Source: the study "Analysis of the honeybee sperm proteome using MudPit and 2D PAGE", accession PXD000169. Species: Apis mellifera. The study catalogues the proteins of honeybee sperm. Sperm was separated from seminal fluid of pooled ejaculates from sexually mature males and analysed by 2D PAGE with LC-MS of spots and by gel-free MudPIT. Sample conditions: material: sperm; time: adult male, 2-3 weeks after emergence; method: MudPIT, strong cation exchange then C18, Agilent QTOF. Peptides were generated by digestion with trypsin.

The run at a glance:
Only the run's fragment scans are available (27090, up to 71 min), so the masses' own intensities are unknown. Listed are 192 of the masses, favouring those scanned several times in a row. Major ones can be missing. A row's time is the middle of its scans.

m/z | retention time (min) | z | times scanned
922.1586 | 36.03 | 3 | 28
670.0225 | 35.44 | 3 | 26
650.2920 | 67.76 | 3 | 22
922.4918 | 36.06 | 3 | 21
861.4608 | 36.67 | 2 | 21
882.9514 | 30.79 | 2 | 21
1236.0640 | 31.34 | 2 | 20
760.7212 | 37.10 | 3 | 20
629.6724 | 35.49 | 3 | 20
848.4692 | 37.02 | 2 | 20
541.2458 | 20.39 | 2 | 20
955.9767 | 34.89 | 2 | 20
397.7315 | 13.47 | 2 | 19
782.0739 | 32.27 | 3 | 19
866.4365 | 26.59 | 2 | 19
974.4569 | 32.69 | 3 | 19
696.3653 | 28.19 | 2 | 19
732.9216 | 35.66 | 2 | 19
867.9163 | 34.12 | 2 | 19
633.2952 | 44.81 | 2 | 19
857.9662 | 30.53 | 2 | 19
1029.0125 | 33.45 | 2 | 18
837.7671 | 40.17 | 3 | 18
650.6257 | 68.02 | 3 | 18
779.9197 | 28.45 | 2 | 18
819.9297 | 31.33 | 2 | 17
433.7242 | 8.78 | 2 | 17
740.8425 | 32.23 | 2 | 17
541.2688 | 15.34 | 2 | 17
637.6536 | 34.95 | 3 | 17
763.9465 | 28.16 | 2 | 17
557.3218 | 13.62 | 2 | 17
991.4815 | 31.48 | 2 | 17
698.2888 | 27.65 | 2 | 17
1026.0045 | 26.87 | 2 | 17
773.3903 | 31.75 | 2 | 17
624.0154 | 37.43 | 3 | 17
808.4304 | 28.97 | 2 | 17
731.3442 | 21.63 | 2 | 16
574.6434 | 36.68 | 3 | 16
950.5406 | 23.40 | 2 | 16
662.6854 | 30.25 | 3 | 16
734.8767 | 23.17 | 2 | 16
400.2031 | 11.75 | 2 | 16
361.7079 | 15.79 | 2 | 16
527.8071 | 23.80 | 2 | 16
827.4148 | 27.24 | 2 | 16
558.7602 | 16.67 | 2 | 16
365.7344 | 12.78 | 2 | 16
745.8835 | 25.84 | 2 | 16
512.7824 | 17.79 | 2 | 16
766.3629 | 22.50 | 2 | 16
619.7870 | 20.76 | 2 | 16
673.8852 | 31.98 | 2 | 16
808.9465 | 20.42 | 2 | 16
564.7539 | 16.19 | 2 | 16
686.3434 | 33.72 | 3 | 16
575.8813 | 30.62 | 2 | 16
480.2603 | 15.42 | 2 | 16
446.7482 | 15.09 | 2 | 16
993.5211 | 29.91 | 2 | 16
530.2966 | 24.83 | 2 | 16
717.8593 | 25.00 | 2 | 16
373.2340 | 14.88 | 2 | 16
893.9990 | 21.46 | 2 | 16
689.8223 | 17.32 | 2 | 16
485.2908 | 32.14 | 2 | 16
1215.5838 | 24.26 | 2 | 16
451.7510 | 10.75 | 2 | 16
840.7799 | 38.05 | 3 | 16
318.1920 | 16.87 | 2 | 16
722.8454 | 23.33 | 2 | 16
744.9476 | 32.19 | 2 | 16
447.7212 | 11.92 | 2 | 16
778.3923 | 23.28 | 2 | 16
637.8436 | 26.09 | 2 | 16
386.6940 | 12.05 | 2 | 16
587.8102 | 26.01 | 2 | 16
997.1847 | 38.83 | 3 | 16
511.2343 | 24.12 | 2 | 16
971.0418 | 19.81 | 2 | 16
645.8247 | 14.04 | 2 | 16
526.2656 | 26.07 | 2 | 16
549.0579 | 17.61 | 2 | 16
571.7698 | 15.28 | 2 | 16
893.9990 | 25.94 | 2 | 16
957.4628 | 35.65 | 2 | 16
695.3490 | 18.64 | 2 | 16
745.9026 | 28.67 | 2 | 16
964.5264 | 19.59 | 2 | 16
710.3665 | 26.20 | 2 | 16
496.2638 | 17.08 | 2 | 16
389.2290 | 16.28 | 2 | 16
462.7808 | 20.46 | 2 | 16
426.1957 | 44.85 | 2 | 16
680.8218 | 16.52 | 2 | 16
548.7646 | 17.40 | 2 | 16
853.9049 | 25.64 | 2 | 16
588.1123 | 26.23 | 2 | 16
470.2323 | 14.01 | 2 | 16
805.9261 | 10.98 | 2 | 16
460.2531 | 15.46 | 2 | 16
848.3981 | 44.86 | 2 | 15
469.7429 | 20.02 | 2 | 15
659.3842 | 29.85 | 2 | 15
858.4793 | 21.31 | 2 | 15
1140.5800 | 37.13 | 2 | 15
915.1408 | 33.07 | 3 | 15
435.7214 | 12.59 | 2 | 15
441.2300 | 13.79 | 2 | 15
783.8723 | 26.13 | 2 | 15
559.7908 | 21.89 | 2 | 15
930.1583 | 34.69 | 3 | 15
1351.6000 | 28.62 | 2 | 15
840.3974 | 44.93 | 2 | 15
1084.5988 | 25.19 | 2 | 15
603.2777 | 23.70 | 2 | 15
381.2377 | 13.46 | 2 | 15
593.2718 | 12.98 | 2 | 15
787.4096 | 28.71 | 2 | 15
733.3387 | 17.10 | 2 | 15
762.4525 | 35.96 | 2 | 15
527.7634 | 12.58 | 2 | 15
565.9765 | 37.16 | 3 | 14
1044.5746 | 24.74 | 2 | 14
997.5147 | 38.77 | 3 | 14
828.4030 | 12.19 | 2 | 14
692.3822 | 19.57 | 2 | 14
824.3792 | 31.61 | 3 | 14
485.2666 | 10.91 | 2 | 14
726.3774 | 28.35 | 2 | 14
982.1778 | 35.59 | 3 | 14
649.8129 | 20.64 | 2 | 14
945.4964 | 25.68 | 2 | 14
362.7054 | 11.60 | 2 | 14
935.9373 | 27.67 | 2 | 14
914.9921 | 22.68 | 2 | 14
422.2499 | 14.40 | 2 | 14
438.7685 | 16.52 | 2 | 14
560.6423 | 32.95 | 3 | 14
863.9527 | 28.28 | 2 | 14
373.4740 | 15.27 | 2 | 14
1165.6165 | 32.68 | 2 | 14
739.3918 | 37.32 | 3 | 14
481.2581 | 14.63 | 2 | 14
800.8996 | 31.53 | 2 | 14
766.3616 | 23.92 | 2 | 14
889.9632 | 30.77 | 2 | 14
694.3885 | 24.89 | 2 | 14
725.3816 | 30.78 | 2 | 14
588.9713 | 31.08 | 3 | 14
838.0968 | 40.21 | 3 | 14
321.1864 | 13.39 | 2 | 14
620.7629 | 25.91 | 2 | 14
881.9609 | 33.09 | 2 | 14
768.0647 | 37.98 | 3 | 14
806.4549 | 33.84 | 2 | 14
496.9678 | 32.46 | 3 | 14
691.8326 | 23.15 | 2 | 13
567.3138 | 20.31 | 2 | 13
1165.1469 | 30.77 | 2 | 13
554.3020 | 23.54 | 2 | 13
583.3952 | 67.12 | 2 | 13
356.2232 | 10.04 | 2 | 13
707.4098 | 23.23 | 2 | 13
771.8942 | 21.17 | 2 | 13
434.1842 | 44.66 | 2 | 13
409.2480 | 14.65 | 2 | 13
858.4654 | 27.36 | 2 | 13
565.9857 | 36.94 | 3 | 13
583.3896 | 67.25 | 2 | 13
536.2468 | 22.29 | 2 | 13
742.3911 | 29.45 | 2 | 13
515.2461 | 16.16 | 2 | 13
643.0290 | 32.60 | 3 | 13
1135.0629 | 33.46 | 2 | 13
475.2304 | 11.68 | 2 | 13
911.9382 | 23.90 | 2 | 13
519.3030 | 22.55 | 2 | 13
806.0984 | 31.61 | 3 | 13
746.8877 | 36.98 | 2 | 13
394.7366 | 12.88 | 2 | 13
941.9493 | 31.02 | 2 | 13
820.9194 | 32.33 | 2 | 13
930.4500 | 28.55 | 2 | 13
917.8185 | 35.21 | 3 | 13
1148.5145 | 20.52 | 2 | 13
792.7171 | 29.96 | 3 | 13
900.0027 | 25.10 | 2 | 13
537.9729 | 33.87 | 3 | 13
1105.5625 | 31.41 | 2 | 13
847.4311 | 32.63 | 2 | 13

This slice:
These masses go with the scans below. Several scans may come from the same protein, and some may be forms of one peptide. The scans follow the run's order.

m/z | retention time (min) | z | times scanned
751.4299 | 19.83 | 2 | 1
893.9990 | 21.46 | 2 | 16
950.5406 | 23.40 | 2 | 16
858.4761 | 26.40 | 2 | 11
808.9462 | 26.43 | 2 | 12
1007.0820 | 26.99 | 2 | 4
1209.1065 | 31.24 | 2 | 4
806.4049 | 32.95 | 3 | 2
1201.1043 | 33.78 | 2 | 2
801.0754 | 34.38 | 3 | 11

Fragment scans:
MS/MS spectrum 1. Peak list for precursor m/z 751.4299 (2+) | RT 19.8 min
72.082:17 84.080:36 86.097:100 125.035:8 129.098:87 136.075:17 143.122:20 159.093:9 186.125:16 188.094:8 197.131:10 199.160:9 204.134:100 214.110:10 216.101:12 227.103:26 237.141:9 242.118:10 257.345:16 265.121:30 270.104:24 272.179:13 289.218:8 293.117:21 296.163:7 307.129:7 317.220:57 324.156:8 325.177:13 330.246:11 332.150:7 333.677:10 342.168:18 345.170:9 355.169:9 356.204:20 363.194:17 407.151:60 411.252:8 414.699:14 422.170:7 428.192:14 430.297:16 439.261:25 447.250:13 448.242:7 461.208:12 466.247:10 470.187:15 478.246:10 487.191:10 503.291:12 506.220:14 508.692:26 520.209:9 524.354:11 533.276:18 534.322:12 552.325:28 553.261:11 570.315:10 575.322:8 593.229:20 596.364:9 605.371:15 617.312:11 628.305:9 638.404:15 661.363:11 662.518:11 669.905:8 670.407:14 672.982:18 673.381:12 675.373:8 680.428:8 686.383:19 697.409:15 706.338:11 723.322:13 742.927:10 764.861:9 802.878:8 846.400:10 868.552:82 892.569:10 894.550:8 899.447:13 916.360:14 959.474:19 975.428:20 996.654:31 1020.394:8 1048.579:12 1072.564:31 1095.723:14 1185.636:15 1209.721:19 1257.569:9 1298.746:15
Peaks accounted for: 204.13 y2, 317.22 y3, 430.30 y4, 868.55 y8, 996.65 y9, 1095.72 y10, 1209.72 y11, 605.37 y11^2, 669.91 y12^2, 293.12 b2, 407.15 b3, 506.22 b4, 846.40 b7, 959.47 b8, 1072.56 b9, 1185.64 b10, 1298.75 b11, 186.13 y2-18, 596.36 y11-18^2, 617.31 b5-17, 414.70 b7-18^2, 265.12 a2, 742.93 precursor-17^2, 439.26 int. NVKP, 72.08 immonium V, 84.08 immonium K-17, 86.10 immonium L/I, 136.08 immonium Y
Peptide candidates:
#1 YENVKPDILLLGK - 99%
Source protein: Ornithine aminotransferase, mitochondrial (410582, A0A7M7IW91)

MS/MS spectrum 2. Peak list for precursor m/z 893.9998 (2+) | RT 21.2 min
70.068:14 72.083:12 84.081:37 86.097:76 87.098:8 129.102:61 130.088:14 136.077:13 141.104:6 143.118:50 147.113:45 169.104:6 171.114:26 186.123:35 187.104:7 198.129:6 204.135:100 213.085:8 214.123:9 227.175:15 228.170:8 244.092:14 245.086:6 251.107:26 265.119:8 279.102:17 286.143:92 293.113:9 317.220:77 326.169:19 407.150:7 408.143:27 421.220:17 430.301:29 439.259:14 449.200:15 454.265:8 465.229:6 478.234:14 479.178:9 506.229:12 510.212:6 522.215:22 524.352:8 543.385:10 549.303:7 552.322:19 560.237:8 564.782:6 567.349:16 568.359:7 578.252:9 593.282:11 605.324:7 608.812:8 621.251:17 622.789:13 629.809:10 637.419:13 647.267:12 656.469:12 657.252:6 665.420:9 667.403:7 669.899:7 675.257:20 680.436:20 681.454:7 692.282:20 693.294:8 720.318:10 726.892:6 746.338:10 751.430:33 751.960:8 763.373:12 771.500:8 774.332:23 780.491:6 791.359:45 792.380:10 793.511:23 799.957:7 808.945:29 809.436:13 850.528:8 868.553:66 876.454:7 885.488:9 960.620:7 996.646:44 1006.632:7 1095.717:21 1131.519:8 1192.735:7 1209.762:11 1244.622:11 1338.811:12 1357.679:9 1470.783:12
Against scan 1, this peptide measures about 285.14 Da heavier. The peaks in common include that scan's y2, y3, y4, y8, y9, y10 and y12^2. Shifted by that mass: that scan's b2 to 578.25 (b5 here), b3 to 692.28 (b6 here), b4 to 791.36 (b7 here), b7 to 1131.52 (b10 here), b8 to 1244.62 (b11 here).
Peaks accounted for: 147.11 y1, 204.14 y2, 317.22 y3, 430.30 y4, 543.39 y5, 656.47 y6, 771.50 y7, 868.55 y8, 996.65 y9, 1095.72 y10, 1209.76 y11, 1338.81 y12, 669.90 y12^2, 751.43 y13^2, 808.95 y14^2, 171.11 b2, 286.14 b3, 449.20 b4, 578.25 b5, 692.28 b6, 791.36 b7, 1131.52 b10, 1244.62 b11, 1357.68 b12, 1470.78 b13, 129.10 y1-18, 130.09 y1-17, 186.12 y2-18, 187.10 y2-17, 850.53 y8-18, 1192.74 y11-17, 799.96 y14-18^2, 560.24 b5-18, 675.26 b6-17, 774.33 b7-17, 726.89 b13-18^2, 143.12 a2, 763.37 a7, 885.49 precursor-17^2, 213.09 int. PD, 214.12 int. NV, 227.18 int. IL, 228.17 int. VK, 244.09 int. EN, 251.11 int. DY-28, 265.12 int. YE-28, 279.10 int. DY, 293.11 int. YE, 326.17 int. PDI, 407.15 int. YEN, 408.14 int. DYE, 439.26 int. PDIL, 454.27 int. KPDI, 506.23 int. YENV, 665.42 int. PDILLL, 70.07 immonium P, 72.08 immonium V, 84.08 immonium K-17, 86.10 immonium L/I, 136.08 immonium Y, 693.29 b6 13C, 809.44 y14^2 13C
Peptide candidates:
#1 AVDYENVKPDILLLGK - 99%
Source protein: Ornithine aminotransferase, mitochondrial (410582, A0A7M7IW91)

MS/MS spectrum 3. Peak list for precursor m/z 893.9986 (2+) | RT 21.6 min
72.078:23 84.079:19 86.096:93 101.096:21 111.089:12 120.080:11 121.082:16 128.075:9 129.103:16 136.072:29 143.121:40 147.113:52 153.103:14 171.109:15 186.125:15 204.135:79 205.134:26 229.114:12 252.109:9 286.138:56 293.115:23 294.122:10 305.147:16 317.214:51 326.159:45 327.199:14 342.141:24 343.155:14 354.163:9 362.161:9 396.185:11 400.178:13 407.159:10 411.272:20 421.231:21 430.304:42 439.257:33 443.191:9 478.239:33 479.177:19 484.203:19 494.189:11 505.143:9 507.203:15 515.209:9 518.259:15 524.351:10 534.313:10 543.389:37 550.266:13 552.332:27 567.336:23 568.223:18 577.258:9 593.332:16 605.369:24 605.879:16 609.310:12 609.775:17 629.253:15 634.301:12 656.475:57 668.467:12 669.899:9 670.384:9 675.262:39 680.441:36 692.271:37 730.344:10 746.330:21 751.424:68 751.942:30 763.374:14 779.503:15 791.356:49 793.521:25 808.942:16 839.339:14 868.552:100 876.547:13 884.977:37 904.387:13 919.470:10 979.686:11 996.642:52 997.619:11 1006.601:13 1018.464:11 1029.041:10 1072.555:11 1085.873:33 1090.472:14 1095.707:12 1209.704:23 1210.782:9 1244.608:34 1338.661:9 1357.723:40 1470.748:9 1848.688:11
Same precursor as scan 2 and at about the same time. Recurring here: scan 2's y5, y6, y8, y9, y10, y12^2, y13^2 and y14^2.
Peaks accounted for: 147.11 y1, 204.14 y2, 317.21 y3, 430.30 y4, 543.39 y5, 656.48 y6, 868.55 y8, 996.64 y9, 1095.71 y10, 605.37 y11^2, 669.90 y12^2, 751.42 y13^2, 808.94 y14^2, 171.11 b2, 286.14 b3, 692.27 b6, 791.36 b7, 919.47 b8, 1244.61 b11, 1357.72 b12, 1470.75 b13, 129.10 y1-18, 186.13 y2-18, 153.10 b2-18, 675.26 b6-17, 143.12 a2, 884.98 precursor-18^2, 229.11 int. DI, 293.12 int. YE, 343.16 int. ENV, 407.16 int. YEN, 439.26 int. NVKP, 507.20 int. VDYE, 552.33 int. PDILL, 72.08 immonium V, 84.08 immonium K-17, 86.10 immonium L/I, 294.12 int. YE 13C, 605.88 y11^2 13C
Peptide candidates:
#1 AVDYENVKPDILLLGK - 99%
Source protein: Ornithine aminotransferase, mitochondrial (410582, A0A7M7IW91)

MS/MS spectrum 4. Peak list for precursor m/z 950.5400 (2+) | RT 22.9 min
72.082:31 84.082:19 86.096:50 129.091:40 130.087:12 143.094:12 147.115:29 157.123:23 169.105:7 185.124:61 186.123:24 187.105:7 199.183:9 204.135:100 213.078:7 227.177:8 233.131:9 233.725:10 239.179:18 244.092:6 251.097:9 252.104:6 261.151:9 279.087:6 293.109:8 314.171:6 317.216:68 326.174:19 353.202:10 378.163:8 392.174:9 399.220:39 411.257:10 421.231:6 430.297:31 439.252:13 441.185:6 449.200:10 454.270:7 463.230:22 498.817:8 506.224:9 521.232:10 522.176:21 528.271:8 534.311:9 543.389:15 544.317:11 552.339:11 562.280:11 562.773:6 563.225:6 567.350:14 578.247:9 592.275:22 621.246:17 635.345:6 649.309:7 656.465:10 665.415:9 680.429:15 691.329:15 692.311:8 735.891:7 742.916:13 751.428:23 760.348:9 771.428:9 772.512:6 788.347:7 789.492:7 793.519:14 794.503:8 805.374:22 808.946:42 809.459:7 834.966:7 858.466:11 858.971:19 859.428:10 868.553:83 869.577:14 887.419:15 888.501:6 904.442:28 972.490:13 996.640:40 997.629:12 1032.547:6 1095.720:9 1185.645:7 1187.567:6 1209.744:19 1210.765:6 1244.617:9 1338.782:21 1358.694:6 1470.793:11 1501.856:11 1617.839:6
Against scan 2, the neutral mass is about 113.08 Da heavier. The peaks in common include that scan's y6, y8, y9, y10, y11, y12, y13^2 and y14^2. Moved by the same mass: scan 2's b3 to 399.22 (b4 here), b4 to 562.28 (b5 here), b5 to 691.33 (b6 here), b6 to 805.37 (b7 here), b7 to 904.44 (b8 here).
Peaks accounted for: 147.12 y1, 204.14 y2, 317.22 y3, 430.30 y4, 543.39 y5, 656.47 y6, 868.55 y8, 996.64 y9, 498.82 y9^2, 1095.72 y10, 1209.74 y11, 1338.78 y12, 1501.86 y13, 751.43 y13^2, 808.95 y14^2, 858.47 y15^2, 185.12 b2, 399.22 b4, 562.28 b5, 691.33 b6, 805.37 b7, 904.44 b8, 1032.55 b9, 1244.62 b11, 1470.79 b13, 735.89 b13^2, 130.09 y1-17, 186.12 y2-18, 187.11 y2-17, 742.92 y13-17^2, 788.35 b7-17, 887.42 b8-17, 199.18 int. IL-28, 227.18 int. IL, 244.09 int. EN, 293.11 int. YE, 326.17 int. PDI, 378.16 int. VDY, 439.25 int. PDIL, 449.20 int. AVDY, 454.27 int. KPDI, 506.22 int. YENV, 522.18 int. DYEN, 552.34 int. PDILL, 665.42 int. PDILLL, 72.08 immonium V, 84.08 immonium K-17, 86.10 immonium L/I, 809.46 y14^2 13C, 858.97 y15^2 13C, 997.63 y9 13C, 1210.77 y11 13C
Peptide candidates:
#1 LAVDYENVKPDILLLGK - 99%
Source protein: Ornithine aminotransferase, mitochondrial (410582, A0A7M7IW91)

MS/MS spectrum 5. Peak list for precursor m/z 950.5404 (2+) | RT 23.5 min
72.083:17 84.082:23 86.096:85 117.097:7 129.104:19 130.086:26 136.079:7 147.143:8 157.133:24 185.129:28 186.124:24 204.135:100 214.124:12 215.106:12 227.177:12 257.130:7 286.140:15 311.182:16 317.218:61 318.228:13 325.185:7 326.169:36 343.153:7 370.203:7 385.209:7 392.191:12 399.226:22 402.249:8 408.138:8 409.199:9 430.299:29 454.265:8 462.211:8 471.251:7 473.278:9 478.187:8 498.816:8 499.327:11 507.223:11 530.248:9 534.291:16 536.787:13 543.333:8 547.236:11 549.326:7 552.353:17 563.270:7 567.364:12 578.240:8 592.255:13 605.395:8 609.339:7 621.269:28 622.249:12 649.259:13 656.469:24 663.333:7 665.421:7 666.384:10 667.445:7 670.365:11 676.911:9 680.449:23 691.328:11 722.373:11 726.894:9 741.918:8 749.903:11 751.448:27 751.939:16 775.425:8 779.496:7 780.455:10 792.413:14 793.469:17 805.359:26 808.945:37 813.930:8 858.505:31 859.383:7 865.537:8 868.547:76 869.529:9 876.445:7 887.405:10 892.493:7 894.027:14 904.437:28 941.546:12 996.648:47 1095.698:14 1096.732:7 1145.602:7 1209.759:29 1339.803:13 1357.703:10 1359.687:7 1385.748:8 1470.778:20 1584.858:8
Same precursor as scan 4. Shared peaks include that scan's y4, y6, y8, y9, y9^2, y10, y11 and y14^2.
Peaks accounted for: 204.14 y2, 317.22 y3, 430.30 y4, 656.47 y6, 868.55 y8, 996.65 y9, 498.82 y9^2, 1095.70 y10, 1209.76 y11, 605.40 y11^2, 751.45 y13^2, 808.95 y14^2, 858.51 y15^2, 894.03 y16^2, 185.13 b2, 399.23 b4, 691.33 b6, 805.36 b7, 904.44 b8, 1357.70 b12, 1470.78 b13, 792.41 b14^2, 129.10 y1-18, 130.09 y1-17, 186.12 y2-18, 887.41 b8-17, 670.37 b12-18^2, 726.89 b13-18^2, 157.13 a2, 663.33 a6, 876.45 a8, 941.55 precursor-18^2, 215.11 int. VD, 227.18 int. IL, 286.14 int. AVD, 326.17 int. PDI, 408.14 int. DYE, 454.27 int. KPDI, 471.25 int. ENVK, 665.42 int. PDILLL, 72.08 immonium V, 84.08 immonium K-17, 86.10 immonium L/I, 751.94 y13^2 13C
Peptide candidates:
#1 LAVDYENVKPDILLLGK - 99%
Source protein: Ornithine aminotransferase, mitochondrial (410582, A0A7M7IW91)

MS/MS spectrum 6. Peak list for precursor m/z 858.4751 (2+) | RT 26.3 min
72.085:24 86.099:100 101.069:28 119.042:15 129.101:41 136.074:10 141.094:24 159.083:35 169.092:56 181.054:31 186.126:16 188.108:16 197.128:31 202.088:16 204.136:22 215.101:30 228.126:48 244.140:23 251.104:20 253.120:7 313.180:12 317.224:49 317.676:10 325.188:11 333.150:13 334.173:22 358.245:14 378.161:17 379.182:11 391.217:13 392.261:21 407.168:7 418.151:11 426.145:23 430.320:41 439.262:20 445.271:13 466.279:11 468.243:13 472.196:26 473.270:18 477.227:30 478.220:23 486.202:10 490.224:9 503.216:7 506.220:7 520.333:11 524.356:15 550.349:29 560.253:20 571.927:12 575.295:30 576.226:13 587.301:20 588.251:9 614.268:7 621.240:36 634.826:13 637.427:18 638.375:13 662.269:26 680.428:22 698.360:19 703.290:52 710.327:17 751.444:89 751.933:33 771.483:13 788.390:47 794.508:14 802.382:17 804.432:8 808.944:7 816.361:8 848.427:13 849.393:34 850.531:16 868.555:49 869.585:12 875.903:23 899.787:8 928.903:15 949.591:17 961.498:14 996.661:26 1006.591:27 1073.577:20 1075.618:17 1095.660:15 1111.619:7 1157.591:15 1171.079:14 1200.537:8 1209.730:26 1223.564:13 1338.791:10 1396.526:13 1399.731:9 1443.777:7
Compared with scan 3, this peptide measures about 71.05 Da lighter. Shared peaks include that scan's y2, y8, y9 and y14^2. Shifted by that mass: scan 3's b8 to 848.43 (b7 here), b13 to 1399.73 (b12 here).
Peaks accounted for: 204.14 y2, 317.22 y3, 771.48 y7, 868.56 y8, 996.66 y9, 1209.73 y11, 1338.79 y12, 751.44 y13^2, 808.94 y14^2, 215.10 b2, 378.16 b3, 621.24 b5, 848.43 b7, 587.30 b10^2, 1399.73 b12, 129.10 y1-18, 186.13 y2-18, 850.53 y8-18, 703.29 b6-17, 634.83 b11-18^2, 439.26 int. NVKP, 506.22 int. YENV, 136.07 immonium Y, 751.93 y13^2 13C
Peptide candidates:
#1 VDYENVKPDILLLGK - 90%
Source protein: Ornithine aminotransferase, mitochondrial (410582, A0A7M7IW91)

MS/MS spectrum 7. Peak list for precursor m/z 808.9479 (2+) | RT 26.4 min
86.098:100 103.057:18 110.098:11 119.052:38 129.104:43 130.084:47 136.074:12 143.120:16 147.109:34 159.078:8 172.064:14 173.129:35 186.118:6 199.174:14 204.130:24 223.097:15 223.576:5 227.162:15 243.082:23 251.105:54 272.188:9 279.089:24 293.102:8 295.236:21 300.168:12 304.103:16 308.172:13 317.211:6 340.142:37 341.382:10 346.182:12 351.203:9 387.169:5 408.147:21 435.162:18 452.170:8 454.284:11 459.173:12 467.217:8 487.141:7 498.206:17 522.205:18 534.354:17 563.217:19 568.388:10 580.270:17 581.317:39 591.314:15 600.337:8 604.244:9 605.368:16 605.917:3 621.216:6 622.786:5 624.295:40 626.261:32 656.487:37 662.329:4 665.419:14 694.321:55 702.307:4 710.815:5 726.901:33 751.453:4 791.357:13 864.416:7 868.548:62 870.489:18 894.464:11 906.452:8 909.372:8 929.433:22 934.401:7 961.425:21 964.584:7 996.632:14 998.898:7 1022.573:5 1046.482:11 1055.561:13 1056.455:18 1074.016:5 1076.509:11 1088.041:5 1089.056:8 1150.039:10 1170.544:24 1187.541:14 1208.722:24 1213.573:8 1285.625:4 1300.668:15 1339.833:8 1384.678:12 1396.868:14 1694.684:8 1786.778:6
Relative to scan 6, the neutral mass is about 99.05 Da lighter. The peaks in common include that scan's y2, y8 and y13^2. Moved by the same mass: scan 6's b12 to 1300.67 (b11 here).
Peaks accounted for: 147.11 y1, 204.13 y2, 317.21 y3, 656.49 y6, 868.55 y8, 996.63 y9, 605.37 y11^2, 751.45 y13^2, 279.09 b2, 408.15 b3, 961.43 b8, 1187.54 b10, 1300.67 b11, 129.10 y1-18, 130.08 y1-17, 186.12 y2-18, 604.24 b5-17, 1056.46 b9-18, 1170.54 b10-17, 726.90 b13-18^2, 251.11 a2, 665.42 int. PDILLL, 86.10 immonium L/I, 136.07 immonium Y
Peptide candidates:
#1 DYENVKPDILLLGK - 99%
Source protein: Ornithine aminotransferase, mitochondrial (410582, A0A7M7IW91)

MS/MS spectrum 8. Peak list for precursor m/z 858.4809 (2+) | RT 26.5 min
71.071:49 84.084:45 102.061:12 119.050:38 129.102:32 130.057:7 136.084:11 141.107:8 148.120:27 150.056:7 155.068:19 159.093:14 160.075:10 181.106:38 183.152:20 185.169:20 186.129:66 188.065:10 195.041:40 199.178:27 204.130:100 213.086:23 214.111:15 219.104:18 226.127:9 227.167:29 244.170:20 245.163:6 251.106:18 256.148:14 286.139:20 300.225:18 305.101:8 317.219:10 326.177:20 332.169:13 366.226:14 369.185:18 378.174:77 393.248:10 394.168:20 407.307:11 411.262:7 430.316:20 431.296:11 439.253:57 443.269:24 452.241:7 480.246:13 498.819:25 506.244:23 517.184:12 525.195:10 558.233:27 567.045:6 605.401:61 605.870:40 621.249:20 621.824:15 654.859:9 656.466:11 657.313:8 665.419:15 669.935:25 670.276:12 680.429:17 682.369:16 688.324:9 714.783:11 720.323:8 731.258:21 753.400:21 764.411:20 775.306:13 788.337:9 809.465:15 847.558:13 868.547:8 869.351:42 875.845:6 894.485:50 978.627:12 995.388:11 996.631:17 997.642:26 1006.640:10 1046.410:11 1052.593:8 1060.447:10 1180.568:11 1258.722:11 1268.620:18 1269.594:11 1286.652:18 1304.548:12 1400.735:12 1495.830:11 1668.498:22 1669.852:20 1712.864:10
The same precursor as scan 6 and at about the same time. Shared peaks include scan 6's b5, y2, y3 and y8.
Peaks accounted for: 204.13 y2, 317.22 y3, 430.32 y4, 656.47 y6, 868.55 y8, 996.63 y9, 498.82 y9^2, 605.40 y11^2, 378.17 b3, 621.25 b5, 720.32 b6, 1286.65 b11, 129.10 y1-18, 978.63 y9-18, 1268.62 b11-18, 1269.59 b11-17, 1495.83 b13-17, 439.25 int. PDIL, 665.42 int. PDILLL
Peptide candidates:
#1 VDYENVKPDILLLGK - 99%
Source protein: Ornithine aminotransferase, mitochondrial (410582, A0A7M7IW91)

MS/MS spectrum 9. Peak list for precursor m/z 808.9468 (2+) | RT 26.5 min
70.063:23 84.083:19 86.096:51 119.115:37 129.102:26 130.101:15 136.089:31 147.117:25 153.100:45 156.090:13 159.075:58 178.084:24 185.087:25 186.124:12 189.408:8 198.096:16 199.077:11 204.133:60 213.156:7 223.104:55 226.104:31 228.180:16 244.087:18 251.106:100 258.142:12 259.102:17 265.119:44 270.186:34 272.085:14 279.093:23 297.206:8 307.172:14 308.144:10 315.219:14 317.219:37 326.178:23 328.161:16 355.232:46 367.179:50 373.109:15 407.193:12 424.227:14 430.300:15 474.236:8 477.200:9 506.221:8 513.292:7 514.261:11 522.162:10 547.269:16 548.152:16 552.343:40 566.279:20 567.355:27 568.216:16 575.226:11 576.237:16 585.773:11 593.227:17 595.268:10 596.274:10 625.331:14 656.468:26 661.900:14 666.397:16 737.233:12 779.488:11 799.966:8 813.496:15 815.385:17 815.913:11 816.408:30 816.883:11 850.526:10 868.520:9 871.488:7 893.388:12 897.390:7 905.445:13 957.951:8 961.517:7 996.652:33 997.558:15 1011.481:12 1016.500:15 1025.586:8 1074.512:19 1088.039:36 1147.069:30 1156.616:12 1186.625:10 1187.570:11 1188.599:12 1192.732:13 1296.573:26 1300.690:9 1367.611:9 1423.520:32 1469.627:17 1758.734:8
The same precursor as scan 7 and at about the same time. Shared peaks include that scan's b2, b11, y2, y3 and y9.
Peaks accounted for: 147.12 y1, 204.13 y2, 317.22 y3, 430.30 y4, 656.47 y6, 868.52 y8, 996.65 y9, 279.09 b2, 1074.51 b9, 1187.57 b10, 1300.69 b11, 129.10 y1-18, 186.12 y2-18, 850.53 y8-18, 1192.73 y11-17, 585.77 b10-17^2, 251.11 a2, 799.97 precursor-18^2, 506.22 int. YENV, 552.34 int. PDILL, 70.06 immonium P, 84.08 immonium K-17, 86.10 immonium L/I
Peptide candidates:
#1 DYENVKPDILLLGK - 99%
Source protein: Ornithine aminotransferase, mitochondrial (410582, A0A7M7IW91)

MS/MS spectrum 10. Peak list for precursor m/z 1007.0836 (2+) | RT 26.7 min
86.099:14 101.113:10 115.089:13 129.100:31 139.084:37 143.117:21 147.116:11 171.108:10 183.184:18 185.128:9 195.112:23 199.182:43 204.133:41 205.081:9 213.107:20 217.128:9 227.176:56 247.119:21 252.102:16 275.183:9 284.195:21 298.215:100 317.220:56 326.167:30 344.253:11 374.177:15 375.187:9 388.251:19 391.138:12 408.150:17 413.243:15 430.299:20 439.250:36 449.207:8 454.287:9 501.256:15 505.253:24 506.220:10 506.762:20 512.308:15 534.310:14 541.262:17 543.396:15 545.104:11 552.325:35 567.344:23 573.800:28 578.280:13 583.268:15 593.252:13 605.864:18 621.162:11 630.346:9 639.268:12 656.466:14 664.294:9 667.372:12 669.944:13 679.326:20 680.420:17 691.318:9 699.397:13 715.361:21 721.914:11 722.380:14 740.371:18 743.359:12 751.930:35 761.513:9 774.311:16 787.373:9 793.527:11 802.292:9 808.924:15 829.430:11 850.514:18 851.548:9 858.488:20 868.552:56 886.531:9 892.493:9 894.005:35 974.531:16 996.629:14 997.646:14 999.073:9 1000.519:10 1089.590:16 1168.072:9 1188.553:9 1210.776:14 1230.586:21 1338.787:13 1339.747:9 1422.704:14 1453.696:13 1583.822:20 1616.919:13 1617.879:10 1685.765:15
Relative to scan 5, the neutral mass is about 113.09 Da heavier. The peaks in common include scan 5's y2, y3, y4, y6, y8, y9 and y15^2. Moved by the same mass: that scan's b2 to 298.22 (b3 here), b4 to 512.31 (b5 here).
Peaks accounted for: 147.12 y1, 204.13 y2, 317.22 y3, 430.30 y4, 543.40 y5, 656.47 y6, 868.55 y8, 996.63 y9, 1338.79 y12, 1616.92 y14, 808.92 y14^2, 858.49 y15^2, 894.01 y16^2, 227.18 b2, 298.22 b3, 512.31 b5, 1583.82 b14, 129.10 y1-18, 850.51 y8-18, 851.55 y8-17, 1000.52 b9-17, 199.18 a2, 284.20 int. LAV, 326.17 int. PDI, 439.25 int. PDIL, 449.21 int. AVDY, 506.22 int. YENV, 86.10 immonium L/I, 997.65 y9 13C
Peptide candidates:
#1 LLAVDYENVKPDILLLGK - 99%
Source protein: Ornithine aminotransferase, mitochondrial (410582, A0A7M7IW91)

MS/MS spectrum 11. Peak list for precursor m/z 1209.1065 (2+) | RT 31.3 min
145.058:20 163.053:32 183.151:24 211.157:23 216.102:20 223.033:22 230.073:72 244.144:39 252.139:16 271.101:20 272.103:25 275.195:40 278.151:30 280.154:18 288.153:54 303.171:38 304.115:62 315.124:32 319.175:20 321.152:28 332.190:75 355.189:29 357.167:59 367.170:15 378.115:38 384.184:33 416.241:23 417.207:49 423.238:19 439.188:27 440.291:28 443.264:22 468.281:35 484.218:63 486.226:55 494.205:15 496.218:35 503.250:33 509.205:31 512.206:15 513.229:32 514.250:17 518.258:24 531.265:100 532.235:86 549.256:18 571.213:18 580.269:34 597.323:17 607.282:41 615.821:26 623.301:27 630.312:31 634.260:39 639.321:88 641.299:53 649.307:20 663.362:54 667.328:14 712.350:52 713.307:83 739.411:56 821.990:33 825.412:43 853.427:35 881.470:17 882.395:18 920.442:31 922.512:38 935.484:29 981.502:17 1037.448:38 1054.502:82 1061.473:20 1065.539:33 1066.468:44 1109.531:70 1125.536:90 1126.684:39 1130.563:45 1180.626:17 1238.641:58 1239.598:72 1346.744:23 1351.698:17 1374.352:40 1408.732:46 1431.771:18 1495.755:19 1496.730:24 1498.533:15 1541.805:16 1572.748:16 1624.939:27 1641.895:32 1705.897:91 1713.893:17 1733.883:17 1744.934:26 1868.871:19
Peaks accounted for: 278.15 y2, 639.32 y5, 825.41 y7, 1054.50 y9, 1125.54 y10, 1238.64 y11, 1351.70 y12, 1408.73 y13, 1495.76 y14, 1705.90 y16, 853.43 y16^2, 1065.54 y20^2, 288.15 b3, 549.26 b6, 712.35 b7, 1037.45 y9-17, 667.33 y12-18^2, 1431.77 y14-64, 1641.90 y16-64, 384.18 b5-18, 531.27 b6-18, 468.28 int. PISGI
Peptide candidates:
#1 SLSGGFYPISGILANDSVM(+15.99)LTMK - 90%
#2 SLSGGFYPISGILANDSVMLTM(+15.99)K - 10%
Source protein: Ornithine aminotransferase, mitochondrial (410582, A0A7M7IW91)

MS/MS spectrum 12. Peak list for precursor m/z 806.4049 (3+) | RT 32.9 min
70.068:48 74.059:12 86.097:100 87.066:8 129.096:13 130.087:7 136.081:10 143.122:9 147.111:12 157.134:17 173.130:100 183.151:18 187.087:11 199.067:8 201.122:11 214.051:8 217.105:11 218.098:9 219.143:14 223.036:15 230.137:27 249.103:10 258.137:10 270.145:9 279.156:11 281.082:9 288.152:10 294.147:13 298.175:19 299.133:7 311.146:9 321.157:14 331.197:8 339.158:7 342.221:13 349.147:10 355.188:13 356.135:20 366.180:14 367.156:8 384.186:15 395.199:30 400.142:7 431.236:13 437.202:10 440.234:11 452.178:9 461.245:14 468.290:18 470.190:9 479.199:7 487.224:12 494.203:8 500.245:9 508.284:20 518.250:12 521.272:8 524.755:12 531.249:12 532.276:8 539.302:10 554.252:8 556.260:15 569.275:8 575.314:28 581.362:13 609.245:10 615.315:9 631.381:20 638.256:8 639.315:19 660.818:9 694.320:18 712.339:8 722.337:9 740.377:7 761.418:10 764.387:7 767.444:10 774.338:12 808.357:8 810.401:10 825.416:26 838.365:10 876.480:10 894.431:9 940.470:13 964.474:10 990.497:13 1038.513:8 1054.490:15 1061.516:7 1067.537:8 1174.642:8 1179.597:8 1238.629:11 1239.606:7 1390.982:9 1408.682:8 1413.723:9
The same neutral mass as scan 11, at another charge, but 2 min later. A modification may sit on another residue here, which would move the fragments between the two sites. Shared peaks include scan 11's b3, b7, y5, y7, y9 and y11.
Peaks accounted for: 147.11 y1, 74.06 y1^2, 294.15 y2, 395.20 y3, 508.28 y4, 639.32 y5, 825.42 y7, 940.47 y8, 1054.49 y9, 1238.63 y11, 1408.68 y13, 201.12 b2, 288.15 b3, 712.34 b7, 1179.60 b12, 130.09 y1-17, 331.20 y3-64, 575.31 y5-64, 311.15 y5-18^2, 761.42 y7-64, 990.50 y9-64, 1061.52 y10-64, 554.25 y10-18^2, 270.15 b3-18, 384.19 b5-18, 531.25 b6-18, 694.32 b7-18, 173.13 a2, 298.18 int. PIS, 349.15 int. SGGF, 431.24 int. SVML, 521.27 int. FYPI, 581.36 int. PISGIL, 70.07 immonium P, 86.10 immonium L/I
Peptide candidates:
#1 SLSGGFYPISGILANDSVMLTM(+15.99)K - 99%
Source protein: Ornithine aminotransferase, mitochondrial (410582, A0A7M7IW91)

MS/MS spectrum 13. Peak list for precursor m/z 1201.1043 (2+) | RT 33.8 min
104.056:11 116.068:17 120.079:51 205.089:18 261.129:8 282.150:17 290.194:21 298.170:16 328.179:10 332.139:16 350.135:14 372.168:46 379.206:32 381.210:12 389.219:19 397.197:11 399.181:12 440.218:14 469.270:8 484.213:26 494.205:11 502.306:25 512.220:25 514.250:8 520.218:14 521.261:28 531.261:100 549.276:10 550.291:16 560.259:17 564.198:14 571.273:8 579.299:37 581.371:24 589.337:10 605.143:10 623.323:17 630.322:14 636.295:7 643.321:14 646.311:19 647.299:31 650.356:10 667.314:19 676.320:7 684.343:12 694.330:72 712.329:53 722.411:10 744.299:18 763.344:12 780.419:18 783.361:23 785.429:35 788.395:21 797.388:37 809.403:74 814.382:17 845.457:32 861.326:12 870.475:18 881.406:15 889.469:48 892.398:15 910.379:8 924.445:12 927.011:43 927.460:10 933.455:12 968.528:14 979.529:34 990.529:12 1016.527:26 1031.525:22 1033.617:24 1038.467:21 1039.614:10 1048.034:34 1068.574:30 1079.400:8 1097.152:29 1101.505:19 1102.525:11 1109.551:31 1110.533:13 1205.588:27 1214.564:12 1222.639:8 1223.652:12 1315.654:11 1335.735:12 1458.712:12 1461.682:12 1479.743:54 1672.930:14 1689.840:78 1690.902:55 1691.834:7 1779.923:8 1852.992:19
Compared with scan 12, the neutral mass is about 16.00 Da lighter. Shared peaks include that scan's b7. Shifted by that mass: that scan's y3 to 379.21, y5 to 623.32, y11 to 1222.64.
Peaks accounted for: 379.21 y3, 623.32 y5, 722.41 y6, 924.45 y8, 1038.47 y9, 1109.55 y10, 1222.64 y11, 1335.74 y12, 1479.74 y14, 1689.84 y16, 845.46 y16^2, 1852.99 y17, 927.01 y17^2, 549.28 b6, 712.33 b7, 809.40 b8, 261.13 y2-17, 1205.59 y11-17, 788.40 y15-17^2, 1672.93 y16-17, 531.26 b6-18, 694.33 b7-18, 684.34 a7, 581.37 int. PISGIL, 104.06 immonium M, 120.08 immonium F, 1223.65 y11 13C
Peptide candidates:
#1 SLSGGFYPISGILANDSVMLTMK - 99%
Source protein: Ornithine aminotransferase, mitochondrial (410582, A0A7M7IW91)

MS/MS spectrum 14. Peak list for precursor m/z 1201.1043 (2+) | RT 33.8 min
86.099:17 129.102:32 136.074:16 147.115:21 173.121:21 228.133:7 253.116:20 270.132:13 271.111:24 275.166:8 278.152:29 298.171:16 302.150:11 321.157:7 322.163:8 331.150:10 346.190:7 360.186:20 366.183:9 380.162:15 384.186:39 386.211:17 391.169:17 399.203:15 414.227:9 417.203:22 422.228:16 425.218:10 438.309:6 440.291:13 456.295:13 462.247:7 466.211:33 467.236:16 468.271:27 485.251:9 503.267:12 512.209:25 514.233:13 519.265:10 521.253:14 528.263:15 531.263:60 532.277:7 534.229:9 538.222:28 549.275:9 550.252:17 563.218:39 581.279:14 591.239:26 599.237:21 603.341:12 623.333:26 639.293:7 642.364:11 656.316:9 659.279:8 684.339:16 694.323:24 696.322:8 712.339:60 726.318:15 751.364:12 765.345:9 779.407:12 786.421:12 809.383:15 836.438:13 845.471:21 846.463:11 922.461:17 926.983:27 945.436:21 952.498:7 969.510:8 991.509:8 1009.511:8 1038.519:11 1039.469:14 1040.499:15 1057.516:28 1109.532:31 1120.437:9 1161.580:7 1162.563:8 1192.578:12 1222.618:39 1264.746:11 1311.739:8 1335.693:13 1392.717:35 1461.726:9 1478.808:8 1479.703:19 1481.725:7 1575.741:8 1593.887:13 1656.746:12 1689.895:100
The same precursor as scan 13 and at about the same time. Recurring here: scan 13's b6, b7, y5, y10, y11 and y16^2.
Peaks accounted for: 147.12 y1, 278.15 y2, 623.33 y5, 1038.52 y9, 1109.53 y10, 1222.62 y11, 1335.69 y12, 1392.72 y13, 1479.70 y14, 1689.90 y16, 845.47 y16^2, 926.98 y17^2, 1057.52 y20^2, 549.28 b6, 712.34 b7, 809.38 b8, 922.46 b9, 1009.51 b10, 129.10 y1-18, 1461.73 y14-18, 836.44 y16-18^2, 384.19 b5-18, 531.26 b6-18, 694.32 b7-18, 991.51 b10-18, 1161.58 b12-18, 1575.74 b16-17, 684.34 a7, 1192.58 precursor-17^2, 298.17 int. PIS, 86.10 immonium L/I, 136.07 immonium Y
Peptide candidates:
#1 SLSGGFYPISGILANDSVMLTMK - 99%
Source protein: Ornithine aminotransferase, mitochondrial (410582, A0A7M7IW91)

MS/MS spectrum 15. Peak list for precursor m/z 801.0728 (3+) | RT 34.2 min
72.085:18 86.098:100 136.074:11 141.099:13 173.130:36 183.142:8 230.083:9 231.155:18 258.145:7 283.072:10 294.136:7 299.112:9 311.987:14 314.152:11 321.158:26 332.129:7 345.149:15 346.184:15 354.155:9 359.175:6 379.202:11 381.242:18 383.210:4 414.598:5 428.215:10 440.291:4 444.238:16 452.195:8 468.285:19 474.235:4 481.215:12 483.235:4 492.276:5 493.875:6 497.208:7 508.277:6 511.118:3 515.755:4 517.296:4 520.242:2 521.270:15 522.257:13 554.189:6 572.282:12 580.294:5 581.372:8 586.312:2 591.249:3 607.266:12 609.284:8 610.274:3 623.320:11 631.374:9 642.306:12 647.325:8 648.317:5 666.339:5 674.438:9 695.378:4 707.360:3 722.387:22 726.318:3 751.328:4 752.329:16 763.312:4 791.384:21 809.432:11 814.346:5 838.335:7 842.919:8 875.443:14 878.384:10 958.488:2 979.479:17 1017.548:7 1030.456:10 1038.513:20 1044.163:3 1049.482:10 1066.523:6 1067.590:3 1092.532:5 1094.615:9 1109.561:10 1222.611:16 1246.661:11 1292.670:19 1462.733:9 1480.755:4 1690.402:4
Same neutral mass as scan 13, in a different charge state and at about the same time. Recurring here: scan 13's y3, y5 and y10.
Peaks accounted for: 379.20 y3, 492.28 y4, 623.32 y5, 722.39 y6, 809.43 y7, 1038.51 y9, 1109.56 y10, 1222.61 y11, 1066.52 b11, 1292.67 b13, 1092.53 y10-17, 1462.73 y14-17, 791.38 b8-18, 173.13 a2, 258.15 int. LSG, 346.18 int. MLT, 468.29 int. PISGI, 521.27 int. FYPI, 581.37 int. PISGIL, 86.10 immonium L/I, 136.07 immonium Y
Peptide candidates:
#1 SLSGGFYPISGILANDSVMLTMK - 90%
Source protein: Ornithine aminotransferase, mitochondrial (410582, A0A7M7IW91)

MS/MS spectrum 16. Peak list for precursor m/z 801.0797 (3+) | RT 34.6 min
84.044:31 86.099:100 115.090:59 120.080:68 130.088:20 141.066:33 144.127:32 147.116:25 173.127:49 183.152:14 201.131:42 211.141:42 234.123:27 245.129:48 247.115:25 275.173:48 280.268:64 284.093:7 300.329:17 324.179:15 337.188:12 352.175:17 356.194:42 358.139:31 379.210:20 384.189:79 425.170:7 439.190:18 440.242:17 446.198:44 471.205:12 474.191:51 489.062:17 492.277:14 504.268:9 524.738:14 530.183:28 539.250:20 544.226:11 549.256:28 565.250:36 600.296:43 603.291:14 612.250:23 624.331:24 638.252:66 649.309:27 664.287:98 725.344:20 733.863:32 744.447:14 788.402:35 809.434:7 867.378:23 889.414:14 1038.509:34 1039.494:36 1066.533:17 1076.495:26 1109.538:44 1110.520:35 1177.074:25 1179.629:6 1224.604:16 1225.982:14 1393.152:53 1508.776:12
The same precursor as scan 15 and at about the same time. The peaks in common include that scan's b11, y3, y4, y7, y9 and y10.
Peaks accounted for: 147.12 y1, 379.21 y3, 492.28 y4, 809.43 y7, 1038.51 y9, 1109.54 y10, 201.13 b2, 549.26 b6, 1066.53 b11, 1179.63 b12, 130.09 y1-17, 603.29 y11-17^2, 788.40 y15-17^2, 384.19 b5-18, 173.13 a2, 86.10 immonium L/I, 120.08 immonium F
Peptide candidates:
#1 SLSGGFYPISGILANDSVMLTMK - 90%
Source protein: Ornithine aminotransferase, mitochondrial (410582, A0A7M7IW91)

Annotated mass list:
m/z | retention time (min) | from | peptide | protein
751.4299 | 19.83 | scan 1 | YENVKPDILLLGK | Ornithine aminotransferase, mitochondrial (A0A7M7IW91)
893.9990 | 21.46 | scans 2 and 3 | AVDYENVKPDILLLGK | Ornithine aminotransferase, mitochondrial (A0A7M7IW91)
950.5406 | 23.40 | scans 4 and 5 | LAVDYENVKPDILLLGK | Ornithine aminotransferase, mitochondrial (A0A7M7IW91)
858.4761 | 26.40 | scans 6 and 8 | VDYENVKPDILLLGK | Ornithine aminotransferase, mitochondrial (A0A7M7IW91)
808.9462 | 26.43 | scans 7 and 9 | DYENVKPDILLLGK | Ornithine aminotransferase, mitochondrial (A0A7M7IW91)
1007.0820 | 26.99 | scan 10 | LLAVDYENVKPDILLLGK | Ornithine aminotransferase, mitochondrial (A0A7M7IW91)
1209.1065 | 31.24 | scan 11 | SLSGGFYPISGILANDSVM(+15.99)LTMK (site uncertain) | Ornithine aminotransferase, mitochondrial (A0A7M7IW91)
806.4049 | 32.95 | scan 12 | SLSGGFYPISGILANDSVMLTM(+15.99)K | Ornithine aminotransferase, mitochondrial (A0A7M7IW91)
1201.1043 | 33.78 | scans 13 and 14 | SLSGGFYPISGILANDSVMLTMK | Ornithine aminotransferase, mitochondrial (A0A7M7IW91)
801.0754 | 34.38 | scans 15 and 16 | SLSGGFYPISGILANDSVMLTMK | Ornithine aminotransferase, mitochondrial (A0A7M7IW91)

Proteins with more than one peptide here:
- Scans 1, 2, 3, 4, 5, 6, 7, 8, 9, 10, 11, 12, 13, 14, 15 and 16: 7 peptides of Ornithine aminotransferase, mitochondrial (410582, A0A7M7IW91). These scans cover residues 325-365 of its 490 residues.